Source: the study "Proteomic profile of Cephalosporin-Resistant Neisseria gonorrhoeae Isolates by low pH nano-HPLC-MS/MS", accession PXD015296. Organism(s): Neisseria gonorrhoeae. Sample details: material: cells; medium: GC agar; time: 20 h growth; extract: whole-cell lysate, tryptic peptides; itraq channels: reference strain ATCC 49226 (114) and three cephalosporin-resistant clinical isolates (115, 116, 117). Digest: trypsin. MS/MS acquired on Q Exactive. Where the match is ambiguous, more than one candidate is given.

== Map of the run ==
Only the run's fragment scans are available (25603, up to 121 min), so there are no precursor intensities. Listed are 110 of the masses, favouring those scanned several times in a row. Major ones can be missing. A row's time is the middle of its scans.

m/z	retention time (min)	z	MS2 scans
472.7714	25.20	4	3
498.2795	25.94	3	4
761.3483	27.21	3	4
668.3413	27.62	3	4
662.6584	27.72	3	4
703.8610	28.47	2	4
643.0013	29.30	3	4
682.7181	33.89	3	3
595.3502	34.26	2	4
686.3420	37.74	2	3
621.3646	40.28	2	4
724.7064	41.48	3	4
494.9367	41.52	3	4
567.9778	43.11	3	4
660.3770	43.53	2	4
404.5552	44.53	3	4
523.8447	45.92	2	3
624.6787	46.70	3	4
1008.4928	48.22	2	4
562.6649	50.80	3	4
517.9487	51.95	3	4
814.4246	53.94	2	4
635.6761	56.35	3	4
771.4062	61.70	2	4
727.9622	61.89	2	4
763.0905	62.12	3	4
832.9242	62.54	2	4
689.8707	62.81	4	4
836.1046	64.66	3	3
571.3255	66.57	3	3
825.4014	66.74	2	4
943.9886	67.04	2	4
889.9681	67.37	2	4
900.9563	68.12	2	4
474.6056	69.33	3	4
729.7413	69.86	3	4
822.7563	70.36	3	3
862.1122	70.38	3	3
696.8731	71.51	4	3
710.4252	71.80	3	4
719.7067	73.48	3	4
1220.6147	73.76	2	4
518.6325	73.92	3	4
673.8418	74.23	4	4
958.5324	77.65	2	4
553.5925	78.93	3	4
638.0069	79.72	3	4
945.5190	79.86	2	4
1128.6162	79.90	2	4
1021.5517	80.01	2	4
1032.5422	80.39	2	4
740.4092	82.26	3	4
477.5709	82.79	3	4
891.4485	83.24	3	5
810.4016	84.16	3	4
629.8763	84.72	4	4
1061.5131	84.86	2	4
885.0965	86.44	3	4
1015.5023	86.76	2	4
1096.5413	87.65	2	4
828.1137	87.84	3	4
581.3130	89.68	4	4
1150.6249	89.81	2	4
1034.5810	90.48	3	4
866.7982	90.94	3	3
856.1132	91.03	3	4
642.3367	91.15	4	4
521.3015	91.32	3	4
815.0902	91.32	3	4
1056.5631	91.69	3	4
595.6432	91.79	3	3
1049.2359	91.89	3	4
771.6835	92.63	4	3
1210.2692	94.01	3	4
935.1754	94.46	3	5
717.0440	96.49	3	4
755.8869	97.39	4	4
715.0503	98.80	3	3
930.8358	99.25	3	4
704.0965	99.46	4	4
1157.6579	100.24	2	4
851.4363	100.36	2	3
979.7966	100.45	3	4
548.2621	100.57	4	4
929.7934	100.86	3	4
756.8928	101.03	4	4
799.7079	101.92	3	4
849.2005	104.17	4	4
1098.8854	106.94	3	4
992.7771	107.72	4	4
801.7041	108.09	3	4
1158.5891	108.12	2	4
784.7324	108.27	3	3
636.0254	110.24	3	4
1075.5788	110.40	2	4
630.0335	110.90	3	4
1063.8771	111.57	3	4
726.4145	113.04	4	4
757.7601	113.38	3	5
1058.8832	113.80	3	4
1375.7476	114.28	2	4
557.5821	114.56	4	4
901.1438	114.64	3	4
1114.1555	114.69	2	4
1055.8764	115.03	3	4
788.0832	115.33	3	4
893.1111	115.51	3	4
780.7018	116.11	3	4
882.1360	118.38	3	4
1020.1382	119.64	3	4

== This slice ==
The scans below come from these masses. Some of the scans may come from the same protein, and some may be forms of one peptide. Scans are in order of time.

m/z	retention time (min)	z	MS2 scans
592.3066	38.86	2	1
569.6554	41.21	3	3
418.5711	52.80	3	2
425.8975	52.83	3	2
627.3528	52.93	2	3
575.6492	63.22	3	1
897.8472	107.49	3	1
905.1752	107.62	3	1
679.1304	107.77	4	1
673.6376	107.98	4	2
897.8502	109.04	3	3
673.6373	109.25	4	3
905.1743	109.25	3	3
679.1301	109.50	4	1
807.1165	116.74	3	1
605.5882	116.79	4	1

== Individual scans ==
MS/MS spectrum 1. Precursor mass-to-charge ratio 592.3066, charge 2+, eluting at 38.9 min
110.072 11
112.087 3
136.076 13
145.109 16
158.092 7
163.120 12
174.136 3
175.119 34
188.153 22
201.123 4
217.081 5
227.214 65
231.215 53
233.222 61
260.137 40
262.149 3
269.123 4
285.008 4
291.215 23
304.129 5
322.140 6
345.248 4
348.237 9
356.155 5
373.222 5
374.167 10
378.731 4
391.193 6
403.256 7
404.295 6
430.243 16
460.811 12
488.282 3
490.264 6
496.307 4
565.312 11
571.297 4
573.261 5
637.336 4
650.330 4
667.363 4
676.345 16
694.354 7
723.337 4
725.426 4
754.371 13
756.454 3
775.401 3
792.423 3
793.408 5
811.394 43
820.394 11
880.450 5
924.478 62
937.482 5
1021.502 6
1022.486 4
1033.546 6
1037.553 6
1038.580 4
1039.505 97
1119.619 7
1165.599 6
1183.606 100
Best hit: (itraq4)-DLGYTVSER, probability 0.99
Protein: branched-chain-amino-acid transaminase (ilvE, A0A1D3HEN0)
Peak assignments: 112.09 = imm(R-NH3), 136.08 = imm(Y), 145.11 = intact tag, 158.09 = y1-NH3, 175.12 = y1, 260.14 = b1, 304.13 = internal-GYT-H2O, 322.14 = internal-GYT, 373.22 = b2, 374.17 = y3-NH3, 391.19 = y3, 430.24 = b3, 490.26 = y4, 676.35 = b5-H2O, 694.35 = b5, 754.37 = y6, 775.40 = b6-H2O, 793.41 = b6, 811.39 = y7, 880.45 = b7, 924.48 = y8, 1183.61 = precursor

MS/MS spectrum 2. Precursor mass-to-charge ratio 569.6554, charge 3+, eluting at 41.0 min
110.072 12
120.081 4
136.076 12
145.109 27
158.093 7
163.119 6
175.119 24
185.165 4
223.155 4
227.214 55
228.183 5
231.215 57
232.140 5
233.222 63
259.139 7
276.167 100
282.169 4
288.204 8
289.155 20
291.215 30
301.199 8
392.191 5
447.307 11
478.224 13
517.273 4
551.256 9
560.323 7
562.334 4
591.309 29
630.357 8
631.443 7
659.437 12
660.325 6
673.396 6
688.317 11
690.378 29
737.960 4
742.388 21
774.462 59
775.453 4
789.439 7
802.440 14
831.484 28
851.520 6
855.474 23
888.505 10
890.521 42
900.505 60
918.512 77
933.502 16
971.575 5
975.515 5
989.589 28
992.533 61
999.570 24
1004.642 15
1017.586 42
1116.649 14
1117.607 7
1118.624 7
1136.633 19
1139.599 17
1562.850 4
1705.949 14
Best hit: (itraq4)-IK(itraq4)EDGSVVISDTR, probability 0.99
Protein: Nitric oxide reductase (nor, A0A1D3GE23)
Peak assignments: 145.11 = intact tag, 158.09 = y1-NH3, 175.12 = y1, 259.14 = y2-NH3, 276.17 = y2, 478.22 = y4, 517.27 = internal-K(itraq4)ED, 591.31 = y5, 631.44 = a3, 659.44 = b3, 690.38 = y6, 774.46 = b4, 789.44 = y7, 831.48 = b5, 890.52 = a6, 900.51 = b6-H2O, 918.51 = b6, 933.50 = y9, 989.59 = a7, 999.57 = b7-H2O, 1017.59 = b7, 1116.65 = b8

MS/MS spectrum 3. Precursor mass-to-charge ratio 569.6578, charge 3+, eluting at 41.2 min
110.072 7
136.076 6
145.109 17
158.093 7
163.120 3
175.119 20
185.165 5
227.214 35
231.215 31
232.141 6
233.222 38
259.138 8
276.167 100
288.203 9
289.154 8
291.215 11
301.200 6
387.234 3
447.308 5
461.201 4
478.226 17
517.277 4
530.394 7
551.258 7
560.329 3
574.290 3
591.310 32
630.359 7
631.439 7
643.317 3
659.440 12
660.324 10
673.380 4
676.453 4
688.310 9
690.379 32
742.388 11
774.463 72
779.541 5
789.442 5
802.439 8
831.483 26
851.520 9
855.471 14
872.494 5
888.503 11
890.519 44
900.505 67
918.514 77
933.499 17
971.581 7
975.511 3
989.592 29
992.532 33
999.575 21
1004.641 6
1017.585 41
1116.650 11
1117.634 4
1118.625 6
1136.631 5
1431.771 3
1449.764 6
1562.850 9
Same precursor as scan 2 and at about the same time. Recurring here: scan 2's b8, y1, y2, y4, y5, y6, y7 and y9.
Best hit: (itraq4)-IK(itraq4)EDGSVVISDTR, probability 0.99
Protein: Nitric oxide reductase (nor, A0A1D3GE23)
Peak assignments: 145.11 = intact tag, 158.09 = y1-NH3, 175.12 = y1, 259.14 = y2-NH3, 276.17 = y2, 461.20 = y4-NH3, 478.23 = y4, 517.28 = internal-K(itraq4)ED, 530.39 = b2, 574.29 = y5-NH3, 591.31 = y5, 631.44 = a3, 659.44 = b3, 690.38 = y6, 774.46 = b4, 789.44 = y7, 831.48 = b5, 890.52 = a6, 900.51 = b6-H2O, 918.51 = b6, 933.50 = y9, 989.59 = a7, 999.58 = b7-H2O, 1017.59 = b7, 1116.65 = b8, 1449.76 = y12

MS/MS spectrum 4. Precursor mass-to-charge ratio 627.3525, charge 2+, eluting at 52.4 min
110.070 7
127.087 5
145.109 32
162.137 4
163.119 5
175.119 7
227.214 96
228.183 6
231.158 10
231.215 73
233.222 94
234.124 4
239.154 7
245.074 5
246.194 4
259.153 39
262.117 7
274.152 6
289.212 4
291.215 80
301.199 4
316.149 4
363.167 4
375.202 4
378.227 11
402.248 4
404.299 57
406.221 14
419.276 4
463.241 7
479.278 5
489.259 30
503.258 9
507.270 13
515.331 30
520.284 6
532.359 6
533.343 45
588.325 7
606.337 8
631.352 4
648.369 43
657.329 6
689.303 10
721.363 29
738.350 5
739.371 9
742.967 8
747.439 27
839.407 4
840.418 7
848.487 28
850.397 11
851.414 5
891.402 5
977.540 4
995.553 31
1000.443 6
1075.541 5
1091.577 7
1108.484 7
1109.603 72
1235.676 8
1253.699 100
Best hit: (itraq4)-NFTVDELK(itraq4), probability 0.99
Protein: branched-chain-amino-acid transaminase (ilvE, A0A1D3HEN0)
Peak assignments: 145.11 = intact tag, 231.16 = a1, 259.15 = b1, 291.22 = y1, 316.15 = internal-TVD, 378.23 = a2, 404.30 = y2, 406.22 = b2, 479.28 = a3, 489.26 = b3-H2O, 507.27 = b3, 515.33 = y3-H2O, 533.34 = y3, 588.33 = b4-H2O, 606.34 = b4, 648.37 = y4, 721.36 = b5, 747.44 = y5, 848.49 = y6, 977.54 = y7-H2O, 995.55 = y7, 1253.70 = precursor

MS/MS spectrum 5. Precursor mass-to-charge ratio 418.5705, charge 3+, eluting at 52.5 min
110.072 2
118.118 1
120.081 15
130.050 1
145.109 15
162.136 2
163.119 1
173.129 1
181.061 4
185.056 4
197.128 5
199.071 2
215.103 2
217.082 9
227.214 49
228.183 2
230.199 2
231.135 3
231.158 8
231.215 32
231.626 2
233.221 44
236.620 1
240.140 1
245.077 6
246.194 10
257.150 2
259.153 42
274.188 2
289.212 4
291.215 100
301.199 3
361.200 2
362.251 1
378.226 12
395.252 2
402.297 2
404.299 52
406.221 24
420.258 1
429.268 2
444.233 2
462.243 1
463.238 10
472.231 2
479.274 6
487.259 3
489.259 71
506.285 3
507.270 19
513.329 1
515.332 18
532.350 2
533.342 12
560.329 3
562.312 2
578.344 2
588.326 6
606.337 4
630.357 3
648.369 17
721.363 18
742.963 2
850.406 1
The same neutral mass as scan 4, at another charge and at about the same time. The peaks in common include scan 4's b2, b3, b4, b5, y1, y2, y3 and y4.
Best hit: (itraq4)-NFTVDELK(itraq4), probability 0.99
Protein: branched-chain-amino-acid transaminase (ilvE, A0A1D3HEN0)
Peak assignments: 120.08 = imm(F), 145.11 = intact tag, 215.10 = internal-VD, 217.08 = internal-DE-CO, 231.16 = a1, 245.08 = internal-DE, 259.15 = b1, 274.19 = y1-NH3, 291.22 = y1, 378.23 = a2, 404.30 = y2, 406.22 = b2, 479.27 = a3, 489.26 = b3-H2O, 507.27 = b3, 515.33 = y3-H2O, 533.34 = y3, 578.34 = a4, 588.33 = b4-H2O, 606.34 = b4, 630.36 = y4-H2O, 648.37 = y4, 721.36 = b5, 850.41 = b6

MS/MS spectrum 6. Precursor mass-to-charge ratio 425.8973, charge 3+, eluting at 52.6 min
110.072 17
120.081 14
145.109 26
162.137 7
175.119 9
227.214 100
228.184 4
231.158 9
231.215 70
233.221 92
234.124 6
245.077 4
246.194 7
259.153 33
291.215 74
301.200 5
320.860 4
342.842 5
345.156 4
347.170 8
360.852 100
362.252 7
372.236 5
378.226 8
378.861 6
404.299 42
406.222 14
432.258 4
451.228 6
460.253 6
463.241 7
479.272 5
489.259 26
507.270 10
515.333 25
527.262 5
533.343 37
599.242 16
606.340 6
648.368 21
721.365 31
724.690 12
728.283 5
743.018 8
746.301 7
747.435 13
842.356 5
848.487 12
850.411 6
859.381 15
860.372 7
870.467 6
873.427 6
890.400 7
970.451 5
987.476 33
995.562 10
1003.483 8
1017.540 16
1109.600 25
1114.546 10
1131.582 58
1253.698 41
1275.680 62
Compared with scan 4, this peptide measures about 21.98 Da heavier. Shared peaks include that scan's b1, b2, b3, b4, b5, y1 and y2. Moved by the same mass: scan 4's y6 to 870.47, y7 to 1017.54.
Best hit: (itraq4)-NFTVDELK(itraq4) plus a sodium ion in place of a proton (+21.982 Da), site not determined, probability 0.90
Protein: branched-chain-amino-acid transaminase (ilvE, A0A1D3HEN0)
Peak assignments: 120.08 = imm(F), 145.11 = intact tag, 231.16 = a1, 259.15 = b1, 291.22 = y1, 378.23 = a2, 404.30 = y2, 406.22 = b2, 479.27 = a3, 489.26 = b3-H2O, 507.27 = b3, 606.34 = b4, 721.37 = b5, 870.47 = y6, 1017.54 = y7, 1275.68 = precursor

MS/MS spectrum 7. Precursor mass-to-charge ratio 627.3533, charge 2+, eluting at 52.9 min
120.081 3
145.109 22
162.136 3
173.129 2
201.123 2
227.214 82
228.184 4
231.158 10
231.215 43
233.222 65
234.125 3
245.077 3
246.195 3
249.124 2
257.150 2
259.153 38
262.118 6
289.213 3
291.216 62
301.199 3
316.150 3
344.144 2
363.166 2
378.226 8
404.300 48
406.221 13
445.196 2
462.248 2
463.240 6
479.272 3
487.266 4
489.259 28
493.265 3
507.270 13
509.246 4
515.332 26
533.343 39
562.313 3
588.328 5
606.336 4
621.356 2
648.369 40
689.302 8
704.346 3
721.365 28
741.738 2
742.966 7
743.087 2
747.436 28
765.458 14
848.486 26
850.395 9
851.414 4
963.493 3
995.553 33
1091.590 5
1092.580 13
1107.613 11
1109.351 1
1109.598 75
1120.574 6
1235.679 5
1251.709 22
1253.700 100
Same precursor as scan 4. Shared peaks include scan 4's b5, y1, y2, y3, y4, y5, y6 and y7.
Best hit: (itraq4)-NFTVDELK(itraq4), probability 0.99
Protein: branched-chain-amino-acid transaminase (ilvE, A0A1D3HEN0)
Peak assignments: 120.08 = imm(F), 145.11 = intact tag, 173.13 = internal-TV-CO, 201.12 = internal-TV, 231.16 = a1, 245.08 = internal-DE, 249.12 = internal-FT, 259.15 = b1, 291.22 = y1, 316.15 = internal-TVD, 344.14 = internal-VDE, 378.23 = a2, 404.30 = y2, 406.22 = b2, 445.20 = internal-TVDE, 479.27 = a3, 489.26 = b3-H2O, 507.27 = b3, 515.33 = y3-H2O, 533.34 = y3, 588.33 = b4-H2O, 606.34 = b4, 648.37 = y4, 721.37 = b5, 747.44 = y5, 848.49 = y6, 963.49 = b7, 995.55 = y7, 1253.70 = precursor

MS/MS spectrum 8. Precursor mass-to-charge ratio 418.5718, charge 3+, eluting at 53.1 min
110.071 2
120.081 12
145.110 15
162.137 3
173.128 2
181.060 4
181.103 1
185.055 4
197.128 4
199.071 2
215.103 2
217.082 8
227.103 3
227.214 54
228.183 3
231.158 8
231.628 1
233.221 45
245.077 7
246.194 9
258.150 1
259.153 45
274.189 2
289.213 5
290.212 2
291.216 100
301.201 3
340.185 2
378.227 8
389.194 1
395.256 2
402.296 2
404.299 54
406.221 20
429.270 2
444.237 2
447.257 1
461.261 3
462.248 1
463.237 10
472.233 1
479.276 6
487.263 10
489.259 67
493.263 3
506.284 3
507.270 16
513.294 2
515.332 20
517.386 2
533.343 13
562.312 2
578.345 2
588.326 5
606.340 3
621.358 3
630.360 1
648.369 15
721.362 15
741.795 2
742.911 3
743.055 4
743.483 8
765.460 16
Same neutral mass as scan 7, at another charge and at about the same time. The peaks in common include scan 7's b2, b3, b4, b5, y1, y2, y3 and y4.
Best hit: (itraq4)-NFTVDELK(itraq4), probability 0.99
Protein: branched-chain-amino-acid transaminase (ilvE, A0A1D3HEN0)
Peak assignments: 120.08 = imm(F), 145.11 = intact tag, 215.10 = internal-VD, 217.08 = internal-DE-CO, 231.16 = a1, 245.08 = internal-DE, 259.15 = b1, 274.19 = y1-NH3, 291.22 = y1, 378.23 = a2, 389.19 = b2-NH3, 404.30 = y2, 406.22 = b2, 479.28 = a3, 489.26 = b3-H2O, 507.27 = b3, 515.33 = y3-H2O, 533.34 = y3, 578.35 = a4, 588.33 = b4-H2O, 606.34 = b4, 630.36 = y4-H2O, 648.37 = y4, 721.36 = b5

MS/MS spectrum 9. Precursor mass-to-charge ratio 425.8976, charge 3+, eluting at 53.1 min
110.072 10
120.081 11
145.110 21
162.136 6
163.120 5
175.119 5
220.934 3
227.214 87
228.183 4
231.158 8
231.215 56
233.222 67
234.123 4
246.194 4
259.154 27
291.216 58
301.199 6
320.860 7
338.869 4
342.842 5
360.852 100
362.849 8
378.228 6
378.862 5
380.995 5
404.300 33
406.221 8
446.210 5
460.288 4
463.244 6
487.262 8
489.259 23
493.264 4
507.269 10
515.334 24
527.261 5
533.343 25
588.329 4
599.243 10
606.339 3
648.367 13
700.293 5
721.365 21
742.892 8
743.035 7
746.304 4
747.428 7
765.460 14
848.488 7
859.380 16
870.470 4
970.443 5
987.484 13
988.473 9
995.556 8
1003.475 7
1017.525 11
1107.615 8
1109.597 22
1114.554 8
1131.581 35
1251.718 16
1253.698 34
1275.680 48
Same precursor as scan 6. Shared peaks include that scan's b1, b2, b3, b4, b5, y1, y2 and y6.
Best hit: (itraq4)-NFTVDELK(itraq4) and a sodium ion in place of a proton (+21.982 Da), position not fixed by the fragments, probability 0.90
Protein: branched-chain-amino-acid transaminase (ilvE, A0A1D3HEN0)
Peak assignments: 120.08 = imm(F), 145.11 = intact tag, 231.16 = a1, 259.15 = b1, 291.22 = y1, 378.23 = a2, 404.30 = y2, 406.22 = b2, 489.26 = b3-H2O, 507.27 = b3, 588.33 = b4-H2O, 606.34 = b4, 721.37 = b5, 870.47 = y6, 1275.68 = precursor

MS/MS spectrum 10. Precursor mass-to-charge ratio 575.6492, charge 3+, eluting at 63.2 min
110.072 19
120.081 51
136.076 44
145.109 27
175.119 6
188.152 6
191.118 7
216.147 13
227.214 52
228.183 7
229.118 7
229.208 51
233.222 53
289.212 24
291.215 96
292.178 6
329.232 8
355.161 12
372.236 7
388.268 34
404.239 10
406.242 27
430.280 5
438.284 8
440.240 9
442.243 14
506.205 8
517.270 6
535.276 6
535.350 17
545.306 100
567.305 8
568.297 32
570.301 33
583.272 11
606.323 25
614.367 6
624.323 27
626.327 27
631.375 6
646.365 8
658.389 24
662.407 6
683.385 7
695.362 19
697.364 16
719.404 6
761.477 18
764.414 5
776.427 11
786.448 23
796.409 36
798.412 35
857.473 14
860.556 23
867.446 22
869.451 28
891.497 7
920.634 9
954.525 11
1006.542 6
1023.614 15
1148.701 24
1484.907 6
Best hit: (itraq4)-AITDIQYGLAEDK(itraq4), probability 0.99
Protein: branched-chain-amino-acid transaminase (ilvE, A0A1D3HEN0)
Peak assignments: 136.08 = imm(Y), 145.11 = intact tag, 188.15 = a1, 216.15 = b1, 291.22 = y1, 329.23 = b2, 406.24 = y2, 430.28 = b3, 517.27 = y3-H2O, 545.31 = b4, 606.32 = y4, 658.39 = b5, 719.40 = y5, 776.43 = y6, 786.45 = b6, 1006.54 = b8
Probable co-eluting peptide: (itraq4)-K(itraq4)SGTVVYLHAPPETLLER, charge 4, m/z 575.33; its peaks: 175.12 = y1, 631.38 = y5, 662.41 = b4, 761.48 = b5, 857.47 = y7, 954.53 = y8, 1023.61 = b7

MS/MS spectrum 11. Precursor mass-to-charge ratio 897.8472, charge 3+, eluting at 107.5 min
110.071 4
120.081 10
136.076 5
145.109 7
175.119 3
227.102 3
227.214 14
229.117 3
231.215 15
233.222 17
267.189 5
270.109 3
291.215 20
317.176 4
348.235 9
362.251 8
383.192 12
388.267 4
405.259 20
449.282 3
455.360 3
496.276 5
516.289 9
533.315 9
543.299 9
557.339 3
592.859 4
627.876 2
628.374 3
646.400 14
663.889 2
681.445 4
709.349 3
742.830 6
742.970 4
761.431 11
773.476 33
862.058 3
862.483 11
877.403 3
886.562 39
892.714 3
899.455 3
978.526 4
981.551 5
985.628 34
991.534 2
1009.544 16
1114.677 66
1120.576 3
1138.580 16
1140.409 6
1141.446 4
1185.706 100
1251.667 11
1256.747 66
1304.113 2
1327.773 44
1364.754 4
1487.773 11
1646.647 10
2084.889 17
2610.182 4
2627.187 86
Best hit: (itraq4)-K(itraq4)LGGEIVEAAAILEFTDLQGGK(itraq4), probability 0.99
Protein: Adenine phosphoribosyltransferase (apt, Q5F774)
Peak assignments: 120.08 = imm(F), 145.11 = intact tag, 229.12 = internal-VE, 291.22 = y1, 348.24 = y2, 405.26 = y3, 496.28 = y8-H2O^2+, 516.29 = y4-NH3, 533.32 = y4, 646.40 = y5, 761.43 = y6, 773.48 = b5, 862.48 = y7, 886.56 = b6, 985.63 = b7, 991.53 = y8-H2O, 1009.54 = y8, 1114.68 = b8, 1120.58 = y9-H2O, 1138.58 = y9, 1185.71 = b9, 1251.67 = y10, 1256.75 = b10, 1327.77 = b11, 1364.75 = y11

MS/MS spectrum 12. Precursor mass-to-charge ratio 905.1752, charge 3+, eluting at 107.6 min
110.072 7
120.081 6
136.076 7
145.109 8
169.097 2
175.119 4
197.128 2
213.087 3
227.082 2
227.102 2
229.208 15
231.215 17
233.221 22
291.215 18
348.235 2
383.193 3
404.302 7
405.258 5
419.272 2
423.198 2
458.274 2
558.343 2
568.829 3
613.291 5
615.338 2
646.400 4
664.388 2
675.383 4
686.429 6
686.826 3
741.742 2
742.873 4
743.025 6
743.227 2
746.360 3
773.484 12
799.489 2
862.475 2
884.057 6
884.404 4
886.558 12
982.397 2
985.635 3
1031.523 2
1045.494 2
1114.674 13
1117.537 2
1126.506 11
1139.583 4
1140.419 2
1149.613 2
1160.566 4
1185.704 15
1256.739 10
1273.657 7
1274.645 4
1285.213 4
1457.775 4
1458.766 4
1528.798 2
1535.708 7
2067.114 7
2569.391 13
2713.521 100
Relative to scan 11, the neutral mass is about 21.98 Da heavier. The peaks in common include scan 11's b7, b8, b9, b10, y1, y2, y3 and y5. Shifted by that mass: scan 11's y8 to 1031.52, y9 to 1160.57, y10 to 1273.66.
Best hit: (itraq4)-K(itraq4)LGGEIVEAAAILEFTDLQGGK(itraq4), carrying a sodium ion in place of a proton (+21.982 Da) at an undetermined site, probability 0.90
Protein: Adenine phosphoribosyltransferase (apt, Q5F774)
Peak assignments: 120.08 = imm(F), 145.11 = intact tag, 291.22 = y1, 348.24 = y2, 405.26 = y3, 646.40 = y5, 664.39 = b11^2+, 773.48 = b5, 886.56 = b6, 985.64 = b7, 1031.52 = y8, 1114.67 = b8, 1160.57 = y9, 1185.70 = b9, 1256.74 = b10, 1273.66 = y10, 1457.78 = y12, 1458.77 = y12 M+1, 1528.80 = y13, 2713.52 = precursor

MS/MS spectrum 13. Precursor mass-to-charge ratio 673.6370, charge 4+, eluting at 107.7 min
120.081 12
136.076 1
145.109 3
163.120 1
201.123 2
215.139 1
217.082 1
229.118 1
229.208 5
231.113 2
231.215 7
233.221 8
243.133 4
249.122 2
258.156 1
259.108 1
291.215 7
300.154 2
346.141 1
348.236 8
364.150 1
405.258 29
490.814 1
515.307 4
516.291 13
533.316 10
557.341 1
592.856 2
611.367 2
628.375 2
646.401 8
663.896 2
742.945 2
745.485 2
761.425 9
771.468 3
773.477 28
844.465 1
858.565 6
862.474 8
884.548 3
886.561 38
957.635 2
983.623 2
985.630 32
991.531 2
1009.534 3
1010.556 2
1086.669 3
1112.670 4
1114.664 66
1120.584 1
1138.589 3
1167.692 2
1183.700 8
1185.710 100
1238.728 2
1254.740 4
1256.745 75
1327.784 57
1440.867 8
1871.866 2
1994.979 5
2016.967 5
Same neutral mass as scan 11, in a different charge state and at about the same time. Recurring here: that scan's y2, y3, y4, y5, y6, y7, y8 and y9.
Best hit: (itraq4)-K(itraq4)LGGEIVEAAAILEFTDLQGGK(itraq4), probability 0.99
Protein: Adenine phosphoribosyltransferase (apt, Q5F774)
Peak assignments: 120.08 = imm(F), 145.11 = intact tag, 201.12 = internal-VE-CO, 215.14 = internal-EI-CO, 217.08 = internal-TD, 229.12 = internal-VE, 231.11 = internal-FT-H2O, 243.13 = internal-EI, 249.12 = internal-FT, 291.22 = y1, 300.15 = internal-GEI, 346.14 = internal-FTD-H2O, 348.24 = y2, 364.15 = internal-FTD, 405.26 = y3, 515.31 = y4-H2O, 516.29 = y4-NH3, 533.32 = y4, 646.40 = y5, 745.49 = a5, 761.43 = y6, 773.48 = b5, 844.47 = y7-H2O, 858.57 = a6, 862.47 = y7, 886.56 = b6, 957.64 = a7, 985.63 = b7, 991.53 = y8-H2O, 1009.53 = y8, 1086.67 = a8, 1114.66 = b8, 1120.58 = y9-H2O, 1138.59 = y9, 1167.69 = b9-H2O, 1185.71 = b9, 1238.73 = b10-H2O, 1256.75 = b10, 1327.78 = b11, 1440.87 = b12

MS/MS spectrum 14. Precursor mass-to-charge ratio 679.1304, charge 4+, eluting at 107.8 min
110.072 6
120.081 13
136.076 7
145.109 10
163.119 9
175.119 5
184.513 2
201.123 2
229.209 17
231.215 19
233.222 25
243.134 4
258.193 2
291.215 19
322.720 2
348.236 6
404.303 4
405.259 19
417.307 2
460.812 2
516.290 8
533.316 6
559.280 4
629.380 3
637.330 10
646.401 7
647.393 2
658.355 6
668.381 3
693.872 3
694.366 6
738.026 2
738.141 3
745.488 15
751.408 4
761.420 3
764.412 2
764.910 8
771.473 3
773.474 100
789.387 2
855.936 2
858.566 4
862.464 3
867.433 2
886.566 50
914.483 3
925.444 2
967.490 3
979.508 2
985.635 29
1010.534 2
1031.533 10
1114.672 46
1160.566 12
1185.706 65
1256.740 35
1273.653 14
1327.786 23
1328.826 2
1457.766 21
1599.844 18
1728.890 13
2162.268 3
The same neutral mass as scan 12, in a different charge state and at about the same time. A modification may sit on another residue here, which would move the fragments between the two sites. Shared peaks include that scan's b10, y1, y2, y3, y5, y9, y10 and y12.
Best hit: (itraq4)-K(itraq4)LGGEIVEAAAILEFTDLQGGK(itraq4) plus a sodium ion in place of a proton (+21.982 Da), site not determined, probability 0.90
Protein: Adenine phosphoribosyltransferase (apt, Q5F774)
Peak assignments: 120.08 = imm(F), 145.11 = intact tag, 243.13 = internal-EI, 291.22 = y1, 322.72 = b4^2+, 348.24 = y2, 405.26 = y3, 417.31 = b1, 516.29 = y4-NH3, 533.32 = y4, 629.38 = y5-NH3, 637.33 = y10^2+, 646.40 = y5, 693.87 = y11^2+, 761.42 = y6, 764.91 = y13^2+, 773.47 = b5, 855.94 = y15-H2O^2+, 858.57 = a6, 886.57 = b6, 914.48 = y16^2+, 985.64 = b7, 1114.67 = b8, 1160.57 = y9, 1185.71 = b9, 1256.74 = b10, 1273.65 = y10, 1327.79 = b11, 1457.77 = y12, 1599.84 = y14, 1728.89 = y15

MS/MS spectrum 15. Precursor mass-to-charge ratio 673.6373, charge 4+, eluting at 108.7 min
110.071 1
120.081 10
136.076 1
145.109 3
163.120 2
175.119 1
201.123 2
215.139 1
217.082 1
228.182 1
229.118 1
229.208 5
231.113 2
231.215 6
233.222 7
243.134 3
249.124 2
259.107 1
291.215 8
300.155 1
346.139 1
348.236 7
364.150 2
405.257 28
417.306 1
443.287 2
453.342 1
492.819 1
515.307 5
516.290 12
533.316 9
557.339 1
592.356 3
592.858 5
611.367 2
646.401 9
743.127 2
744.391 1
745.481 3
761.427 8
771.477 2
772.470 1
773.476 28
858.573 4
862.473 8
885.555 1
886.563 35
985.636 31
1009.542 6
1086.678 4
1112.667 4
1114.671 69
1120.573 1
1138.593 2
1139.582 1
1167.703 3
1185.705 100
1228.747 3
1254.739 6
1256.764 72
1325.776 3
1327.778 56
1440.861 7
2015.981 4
The same neutral mass as scan 11, at another charge. Recurring here: that scan's y2, y3, y4, y5, y6, y7, y8 and y9.
Best hit: (itraq4)-K(itraq4)LGGEIVEAAAILEFTDLQGGK(itraq4), probability 0.99
Protein: Adenine phosphoribosyltransferase (apt, Q5F774)
Peak assignments: 120.08 = imm(F), 145.11 = intact tag, 201.12 = internal-VE-CO, 215.14 = internal-EI-CO, 217.08 = internal-TD, 229.12 = internal-VE, 231.11 = internal-FT-H2O, 243.13 = internal-EI, 249.12 = internal-FT, 291.22 = y1, 300.16 = internal-GEI, 346.14 = internal-FTD-H2O, 348.24 = y2, 364.15 = internal-FTD, 405.26 = y3, 417.31 = b1, 515.31 = y4-H2O, 516.29 = y4-NH3, 533.32 = y4, 646.40 = y5, 745.48 = a5, 761.43 = y6, 773.48 = b5, 862.47 = y7, 886.56 = b6, 985.64 = b7, 1009.54 = y8, 1086.68 = a8, 1114.67 = b8, 1120.57 = y9-H2O, 1138.59 = y9, 1167.70 = b9-H2O, 1185.71 = b9, 1327.78 = b11, 1440.86 = b12

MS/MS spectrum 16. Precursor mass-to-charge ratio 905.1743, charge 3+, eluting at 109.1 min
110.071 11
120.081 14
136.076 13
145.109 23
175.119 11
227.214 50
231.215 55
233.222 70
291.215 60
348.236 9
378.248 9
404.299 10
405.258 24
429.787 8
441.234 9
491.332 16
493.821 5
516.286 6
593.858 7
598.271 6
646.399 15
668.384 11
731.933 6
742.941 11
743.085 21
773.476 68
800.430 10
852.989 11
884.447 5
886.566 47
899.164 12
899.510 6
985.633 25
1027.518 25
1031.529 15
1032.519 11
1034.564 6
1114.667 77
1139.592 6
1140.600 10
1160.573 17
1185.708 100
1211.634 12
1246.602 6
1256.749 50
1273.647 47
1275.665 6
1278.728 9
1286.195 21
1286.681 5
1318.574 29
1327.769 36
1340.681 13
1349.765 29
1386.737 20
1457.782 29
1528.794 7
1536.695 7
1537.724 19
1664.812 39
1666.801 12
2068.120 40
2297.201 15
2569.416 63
Same precursor as scan 12, but 2 min later. The peaks in common include scan 12's y2, y3, y5, y8, y9, y10, y12 and y13.
Best hit: (itraq4)-K(itraq4)LGGEIVEAAAILEFTDLQGGK(itraq4) + a sodium ion in place of a proton (+21.982 Da) (site open), probability 0.90
Protein: Adenine phosphoribosyltransferase (apt, Q5F774)
Peak assignments: 120.08 = imm(F), 145.11 = intact tag, 291.22 = y1, 348.24 = y2, 405.26 = y3, 516.29 = y4-NH3, 646.40 = y5, 773.48 = b5, 800.43 = y14^2+, 884.45 = y7, 886.57 = b6, 899.16 = precursor-H2O^3+, 899.51 = precursor-NH3^3+, 985.63 = b7, 1031.53 = y8, 1034.56 = b17^2+, 1114.67 = b8, 1140.60 = y21-NH3^2+, 1160.57 = y9, 1185.71 = b9, 1256.75 = b10, 1273.65 = y10, 1327.77 = b11, 1386.74 = y11, 1457.78 = y12, 1528.79 = y13, 2068.12 = b17, 2297.20 = y21

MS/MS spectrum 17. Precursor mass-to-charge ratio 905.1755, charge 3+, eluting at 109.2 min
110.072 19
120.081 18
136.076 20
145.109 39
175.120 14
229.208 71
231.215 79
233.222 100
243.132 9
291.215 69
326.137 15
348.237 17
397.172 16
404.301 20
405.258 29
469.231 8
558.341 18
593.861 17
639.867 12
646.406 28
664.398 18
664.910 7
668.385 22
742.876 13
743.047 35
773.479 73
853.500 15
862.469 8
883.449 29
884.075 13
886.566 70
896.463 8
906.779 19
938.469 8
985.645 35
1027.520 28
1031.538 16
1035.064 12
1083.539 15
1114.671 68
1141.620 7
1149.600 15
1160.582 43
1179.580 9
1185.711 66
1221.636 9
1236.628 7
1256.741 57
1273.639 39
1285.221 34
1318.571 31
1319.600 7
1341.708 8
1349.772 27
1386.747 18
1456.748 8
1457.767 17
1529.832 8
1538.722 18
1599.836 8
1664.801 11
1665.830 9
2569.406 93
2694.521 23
The same precursor as scan 12, but 2 min later. A modification may sit on another residue here, which would move the fragments between the two sites. Shared peaks include that scan's b11^2+, y1, y2, y3, y5, y9, y10 and y12.
Best hit: (itraq4)-K(itraq4)LGGEIVEAAAILEFTDLQGGK(itraq4) + a sodium ion in place of a proton (+21.982 Da) (site open), probability 0.90
Protein: Adenine phosphoribosyltransferase (apt, Q5F774)
Peak assignments: 120.08 = imm(F), 145.11 = intact tag, 291.22 = y1, 348.24 = y2, 405.26 = y3, 646.41 = y5, 664.40 = b11^2+, 773.48 = b5, 862.47 = y7, 886.57 = b6, 985.65 = b7, 1114.67 = b8, 1160.58 = y9, 1185.71 = b9, 1256.74 = b10, 1273.64 = y10, 1386.75 = y11, 1457.77 = y12, 1599.84 = y14

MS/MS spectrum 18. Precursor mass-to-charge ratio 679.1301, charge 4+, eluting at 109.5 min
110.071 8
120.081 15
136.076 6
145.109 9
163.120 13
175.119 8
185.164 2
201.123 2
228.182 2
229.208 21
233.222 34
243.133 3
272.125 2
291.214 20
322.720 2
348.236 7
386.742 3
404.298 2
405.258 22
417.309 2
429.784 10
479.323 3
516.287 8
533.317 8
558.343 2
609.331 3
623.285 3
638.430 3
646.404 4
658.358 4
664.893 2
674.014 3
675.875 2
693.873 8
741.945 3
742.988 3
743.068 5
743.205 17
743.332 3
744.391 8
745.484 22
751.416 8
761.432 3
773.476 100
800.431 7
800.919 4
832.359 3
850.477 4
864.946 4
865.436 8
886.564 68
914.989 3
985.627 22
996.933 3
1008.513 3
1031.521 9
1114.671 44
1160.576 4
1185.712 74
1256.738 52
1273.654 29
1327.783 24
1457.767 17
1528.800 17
Same precursor as scan 14, but 2 min later. A modification may sit on another residue here, which would move the fragments between the two sites. The peaks in common include scan 14's y2, y3, y4, y5, y9, y10, y11^2+ and y12.
Best hit: (itraq4)-K(itraq4)LGGEIVEAAAILEFTDLQGGK(itraq4) plus a sodium ion in place of a proton (+21.982 Da), site not determined, probability 0.90
Protein: Adenine phosphoribosyltransferase (apt, Q5F774)
Peak assignments: 120.08 = imm(F), 145.11 = intact tag, 243.13 = internal-EI, 272.13 = internal-EAA, 291.21 = y1, 322.72 = b4^2+, 348.24 = y2, 405.26 = y3, 417.31 = b1, 516.29 = y4-NH3, 533.32 = y4, 646.40 = y5, 693.87 = y11^2+, 745.48 = a5, 773.48 = b5, 800.43 = y14^2+, 864.95 = y15^2+, 886.56 = b6, 985.63 = b7, 1031.52 = y8, 1114.67 = b8, 1160.58 = y9, 1185.71 = b9, 1256.74 = b10, 1273.65 = y10, 1327.78 = b11, 1457.77 = y12, 1528.80 = y13

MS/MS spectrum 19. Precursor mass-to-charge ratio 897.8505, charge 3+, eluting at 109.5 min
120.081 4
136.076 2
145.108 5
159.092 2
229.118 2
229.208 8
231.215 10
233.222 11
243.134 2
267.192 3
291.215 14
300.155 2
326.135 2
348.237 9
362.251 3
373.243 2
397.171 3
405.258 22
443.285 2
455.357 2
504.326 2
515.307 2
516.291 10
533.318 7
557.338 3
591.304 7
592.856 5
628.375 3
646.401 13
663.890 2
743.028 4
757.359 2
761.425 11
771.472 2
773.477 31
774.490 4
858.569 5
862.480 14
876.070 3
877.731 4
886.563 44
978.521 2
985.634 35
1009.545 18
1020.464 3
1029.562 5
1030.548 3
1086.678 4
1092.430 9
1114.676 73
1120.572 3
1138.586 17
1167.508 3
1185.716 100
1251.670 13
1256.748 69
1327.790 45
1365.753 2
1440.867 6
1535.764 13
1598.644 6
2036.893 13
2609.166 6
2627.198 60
Same neutral mass as scan 15, in a different charge state. Recurring here: that scan's y2, y3, y4, y5, y6, y7, y8 and y9.
Best hit: (itraq4)-K(itraq4)LGGEIVEAAAILEFTDLQGGK(itraq4), probability 0.98
Protein: Adenine phosphoribosyltransferase (apt, Q5F774)
Peak assignments: 120.08 = imm(F), 145.11 = intact tag, 229.12 = internal-VE, 243.13 = internal-EI, 291.22 = y1, 300.16 = internal-GEI, 348.24 = y2, 405.26 = y3, 515.31 = y4-H2O, 516.29 = y4-NH3, 533.32 = y4, 646.40 = y5, 761.43 = y6, 773.48 = b5, 858.57 = a6, 862.48 = y7, 886.56 = b6, 985.63 = b7, 1009.55 = y8, 1086.68 = a8, 1114.68 = b8, 1120.57 = y9-H2O, 1138.59 = y9, 1185.72 = b9, 1251.67 = y10, 1256.75 = b10, 1327.79 = b11, 1440.87 = b12

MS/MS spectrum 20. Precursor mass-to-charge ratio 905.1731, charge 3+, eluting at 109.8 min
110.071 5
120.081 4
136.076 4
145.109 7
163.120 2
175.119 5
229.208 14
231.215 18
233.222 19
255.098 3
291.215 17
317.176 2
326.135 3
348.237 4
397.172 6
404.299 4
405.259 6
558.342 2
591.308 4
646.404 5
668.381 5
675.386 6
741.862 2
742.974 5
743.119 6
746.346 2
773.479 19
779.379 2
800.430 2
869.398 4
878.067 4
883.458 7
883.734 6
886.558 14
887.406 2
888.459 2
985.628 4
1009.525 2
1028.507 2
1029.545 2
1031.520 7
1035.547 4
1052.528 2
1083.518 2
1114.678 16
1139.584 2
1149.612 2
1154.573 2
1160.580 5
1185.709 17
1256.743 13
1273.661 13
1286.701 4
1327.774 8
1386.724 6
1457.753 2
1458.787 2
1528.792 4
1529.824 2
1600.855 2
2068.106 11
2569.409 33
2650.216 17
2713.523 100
Same precursor as scan 16. A modification may sit on another residue here, which would move the fragments between the two sites. Recurring here: that scan's y3, y5, y9, y10, y11, y12, y13 and y14^2+.
Best hit: (itraq4)-K(itraq4)LGGEIVEAAAILEFTDLQGGK(itraq4), carrying a sodium ion in place of a proton (+21.982 Da) at an undetermined site, probability 0.90
Protein: Adenine phosphoribosyltransferase (apt, Q5F774)
Peak assignments: 120.08 = imm(F), 145.11 = intact tag, 291.22 = y1, 348.24 = y2, 405.26 = y3, 646.40 = y5, 773.48 = b5, 800.43 = y14^2+, 886.56 = b6, 985.63 = b7, 1009.53 = y8, 1035.55 = y18^2+, 1114.68 = b8, 1160.58 = y9, 1185.71 = b9, 1256.74 = b10, 1273.66 = y10, 1327.77 = b11, 1386.72 = y11, 1457.75 = y12, 1528.79 = y13, 2068.11 = b17, 2713.52 = precursor

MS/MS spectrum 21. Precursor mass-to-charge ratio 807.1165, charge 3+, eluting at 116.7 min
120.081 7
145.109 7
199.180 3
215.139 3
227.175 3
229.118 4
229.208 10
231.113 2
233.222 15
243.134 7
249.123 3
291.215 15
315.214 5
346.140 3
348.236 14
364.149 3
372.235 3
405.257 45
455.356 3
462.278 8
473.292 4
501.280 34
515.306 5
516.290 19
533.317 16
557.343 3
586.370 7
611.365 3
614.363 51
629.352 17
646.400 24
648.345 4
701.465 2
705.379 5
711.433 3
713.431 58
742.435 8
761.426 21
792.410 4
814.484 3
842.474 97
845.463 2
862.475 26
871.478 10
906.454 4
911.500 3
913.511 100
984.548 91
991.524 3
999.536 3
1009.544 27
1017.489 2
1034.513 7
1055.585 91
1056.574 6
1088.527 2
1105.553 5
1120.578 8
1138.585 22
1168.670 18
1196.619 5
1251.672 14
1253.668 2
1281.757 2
Compared with scan 13, the neutral mass is about 272.19 Da lighter. Shared peaks include scan 13's y2, y3, y4, y5, y6, y7, y8 and y9. Moved by the same mass: that scan's b5 to 501.28 (b4 here), b6 to 614.36 (b5 here), b7 to 713.43 (b6 here), b8 to 842.47 (b7 here), b9 to 913.51 (b8 here).
Best hit: (itraq4)-LGGEIVEAAAILEFTDLQGGK(itraq4), probability 0.99
Protein: Adenine phosphoribosyltransferase (apt, Q5F774)
Peak assignments: 120.08 = imm(F), 145.11 = intact tag, 199.18 = internal-IL-CO, 215.14 = internal-EI-CO, 227.18 = internal-IL, 229.12 = internal-VE, 231.11 = internal-FT-H2O, 243.13 = internal-EI, 249.12 = internal-FT, 291.22 = y1, 315.21 = b2, 346.14 = internal-FTD-H2O, 348.24 = y2, 364.15 = internal-FTD, 372.24 = b3, 405.26 = y3, 501.28 = b4, 515.31 = y4-H2O, 516.29 = y4-NH3, 533.32 = y4, 586.37 = a5, 614.36 = b5, 646.40 = y5, 713.43 = b6, 761.43 = y6, 814.48 = a7, 842.47 = b7, 862.48 = y7, 913.51 = b8, 984.55 = b9, 991.52 = y8-H2O, 1009.54 = y8, 1055.59 = b10, 1120.58 = y9-H2O, 1138.59 = y9, 1168.67 = b11, 1251.67 = y10, 1281.76 = b12
Probable co-eluting peptide: (itraq4)-AVWQLEQGASVAGANSGWGNK(itraq4), charge 3, m/z 806.75; its peaks: 462.28 = y3, 629.35 = b4, 705.38 = y5, 742.44 = b5, 792.41 = y6, 871.48 = b6, 906.45 = y7, 999.54 = b7, 1034.51 = y9, 1105.55 = y10

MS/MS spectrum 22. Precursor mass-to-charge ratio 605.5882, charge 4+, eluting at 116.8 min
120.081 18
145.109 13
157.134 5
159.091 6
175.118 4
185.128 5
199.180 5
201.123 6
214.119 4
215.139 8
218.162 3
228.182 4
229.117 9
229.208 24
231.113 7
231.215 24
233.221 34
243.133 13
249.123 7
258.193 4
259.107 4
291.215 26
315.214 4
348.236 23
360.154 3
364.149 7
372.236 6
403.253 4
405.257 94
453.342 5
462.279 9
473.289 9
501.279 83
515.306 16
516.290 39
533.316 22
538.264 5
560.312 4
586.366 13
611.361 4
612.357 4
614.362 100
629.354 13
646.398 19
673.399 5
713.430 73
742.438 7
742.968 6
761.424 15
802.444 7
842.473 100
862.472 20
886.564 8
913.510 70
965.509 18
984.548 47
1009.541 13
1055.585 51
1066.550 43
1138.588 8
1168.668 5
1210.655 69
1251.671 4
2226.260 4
The same neutral mass as scan 21, in a different charge state and at about the same time. Shared peaks include scan 21's y3, y4, y5, y6, y7, y8, y9 and y10.
Best hit: (itraq4)-LGGEIVEAAAILEFTDLQGGK(itraq4), probability 0.99
Protein: Adenine phosphoribosyltransferase (apt, Q5F774)
Peak assignments: 120.08 = imm(F), 145.11 = intact tag, 157.13 = internal-AI-CO, 185.13 = internal-AI, 201.12 = internal-VE-CO, 214.12 = internal-AAA, 215.14 = internal-EI-CO, 229.12 = internal-VE, 231.11 = internal-FT-H2O, 243.13 = internal-EI, 249.12 = internal-FT, 258.19 = b1, 291.22 = y1, 315.21 = b2, 348.24 = y2, 364.15 = internal-FTD, 372.24 = b3, 405.26 = y3, 501.28 = b4, 515.31 = y4-H2O, 516.29 = y4-NH3, 533.32 = y4, 586.37 = a5, 614.36 = b5, 646.40 = y5, 713.43 = b6, 761.42 = y6, 842.47 = b7, 862.47 = y7, 913.51 = b8, 984.55 = b9, 1009.54 = y8, 1055.59 = b10, 1138.59 = y9, 1168.67 = b11, 1251.67 = y10

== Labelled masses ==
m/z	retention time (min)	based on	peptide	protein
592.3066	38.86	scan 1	(itraq4)-DLGYTVSER	ilvE
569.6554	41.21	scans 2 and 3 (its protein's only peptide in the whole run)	(itraq4)-IK(itraq4)EDGSVVISDTR	nor (rests on one peptide)
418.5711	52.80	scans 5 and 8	(itraq4)-NFTVDELK(itraq4)	ilvE
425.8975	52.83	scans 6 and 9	(itraq4)-NFTVDELK(itraq4) with a sodium ion in place of a proton (+21.982 Da) (unlocalised)	ilvE
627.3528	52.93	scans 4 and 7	(itraq4)-NFTVDELK(itraq4)	ilvE
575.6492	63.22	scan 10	(itraq4)-AITDIQYGLAEDK(itraq4)	ilvE
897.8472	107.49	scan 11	(itraq4)-K(itraq4)LGGEIVEAAAILEFTDLQGGK(itraq4)	apt
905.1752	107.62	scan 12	(itraq4)-K(itraq4)LGGEIVEAAAILEFTDLQGGK(itraq4) with a sodium ion in place of a proton (+21.982 Da); the site is not settled	apt
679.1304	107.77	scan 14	(itraq4)-K(itraq4)LGGEIVEAAAILEFTDLQGGK(itraq4) with a sodium ion in place of a proton (+21.982 Da); the site is not settled	apt
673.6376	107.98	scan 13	(itraq4)-K(itraq4)LGGEIVEAAAILEFTDLQGGK(itraq4)	apt
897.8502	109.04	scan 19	(itraq4)-K(itraq4)LGGEIVEAAAILEFTDLQGGK(itraq4)	apt
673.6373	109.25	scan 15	(itraq4)-K(itraq4)LGGEIVEAAAILEFTDLQGGK(itraq4)	apt
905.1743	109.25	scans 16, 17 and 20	(itraq4)-K(itraq4)LGGEIVEAAAILEFTDLQGGK(itraq4) with a sodium ion in place of a proton (+21.982 Da); the site is not settled	apt
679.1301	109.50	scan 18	(itraq4)-K(itraq4)LGGEIVEAAAILEFTDLQGGK(itraq4), carrying a sodium ion in place of a proton (+21.982 Da) at an undetermined site	apt
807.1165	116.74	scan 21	(itraq4)-LGGEIVEAAAILEFTDLQGGK(itraq4)	apt
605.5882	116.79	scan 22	(itraq4)-LGGEIVEAAAILEFTDLQGGK(itraq4)	apt

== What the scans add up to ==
- Scans 1, 4, 5, 6, 7, 8, 9 and 10: 3 peptides of branched-chain-amino-acid transaminase (ilvE, A0A1D3HEN0). These scans cover residues 251-267 and 312-324 of its 332 residues.
- Scans 11, 12, 13, 14, 15, 16, 17, 18, 19, 20, 21 and 22: 2 peptides of Adenine phosphoribosyltransferase (apt, Q5F774). These scans cover residues 146-167 of its 188 residues.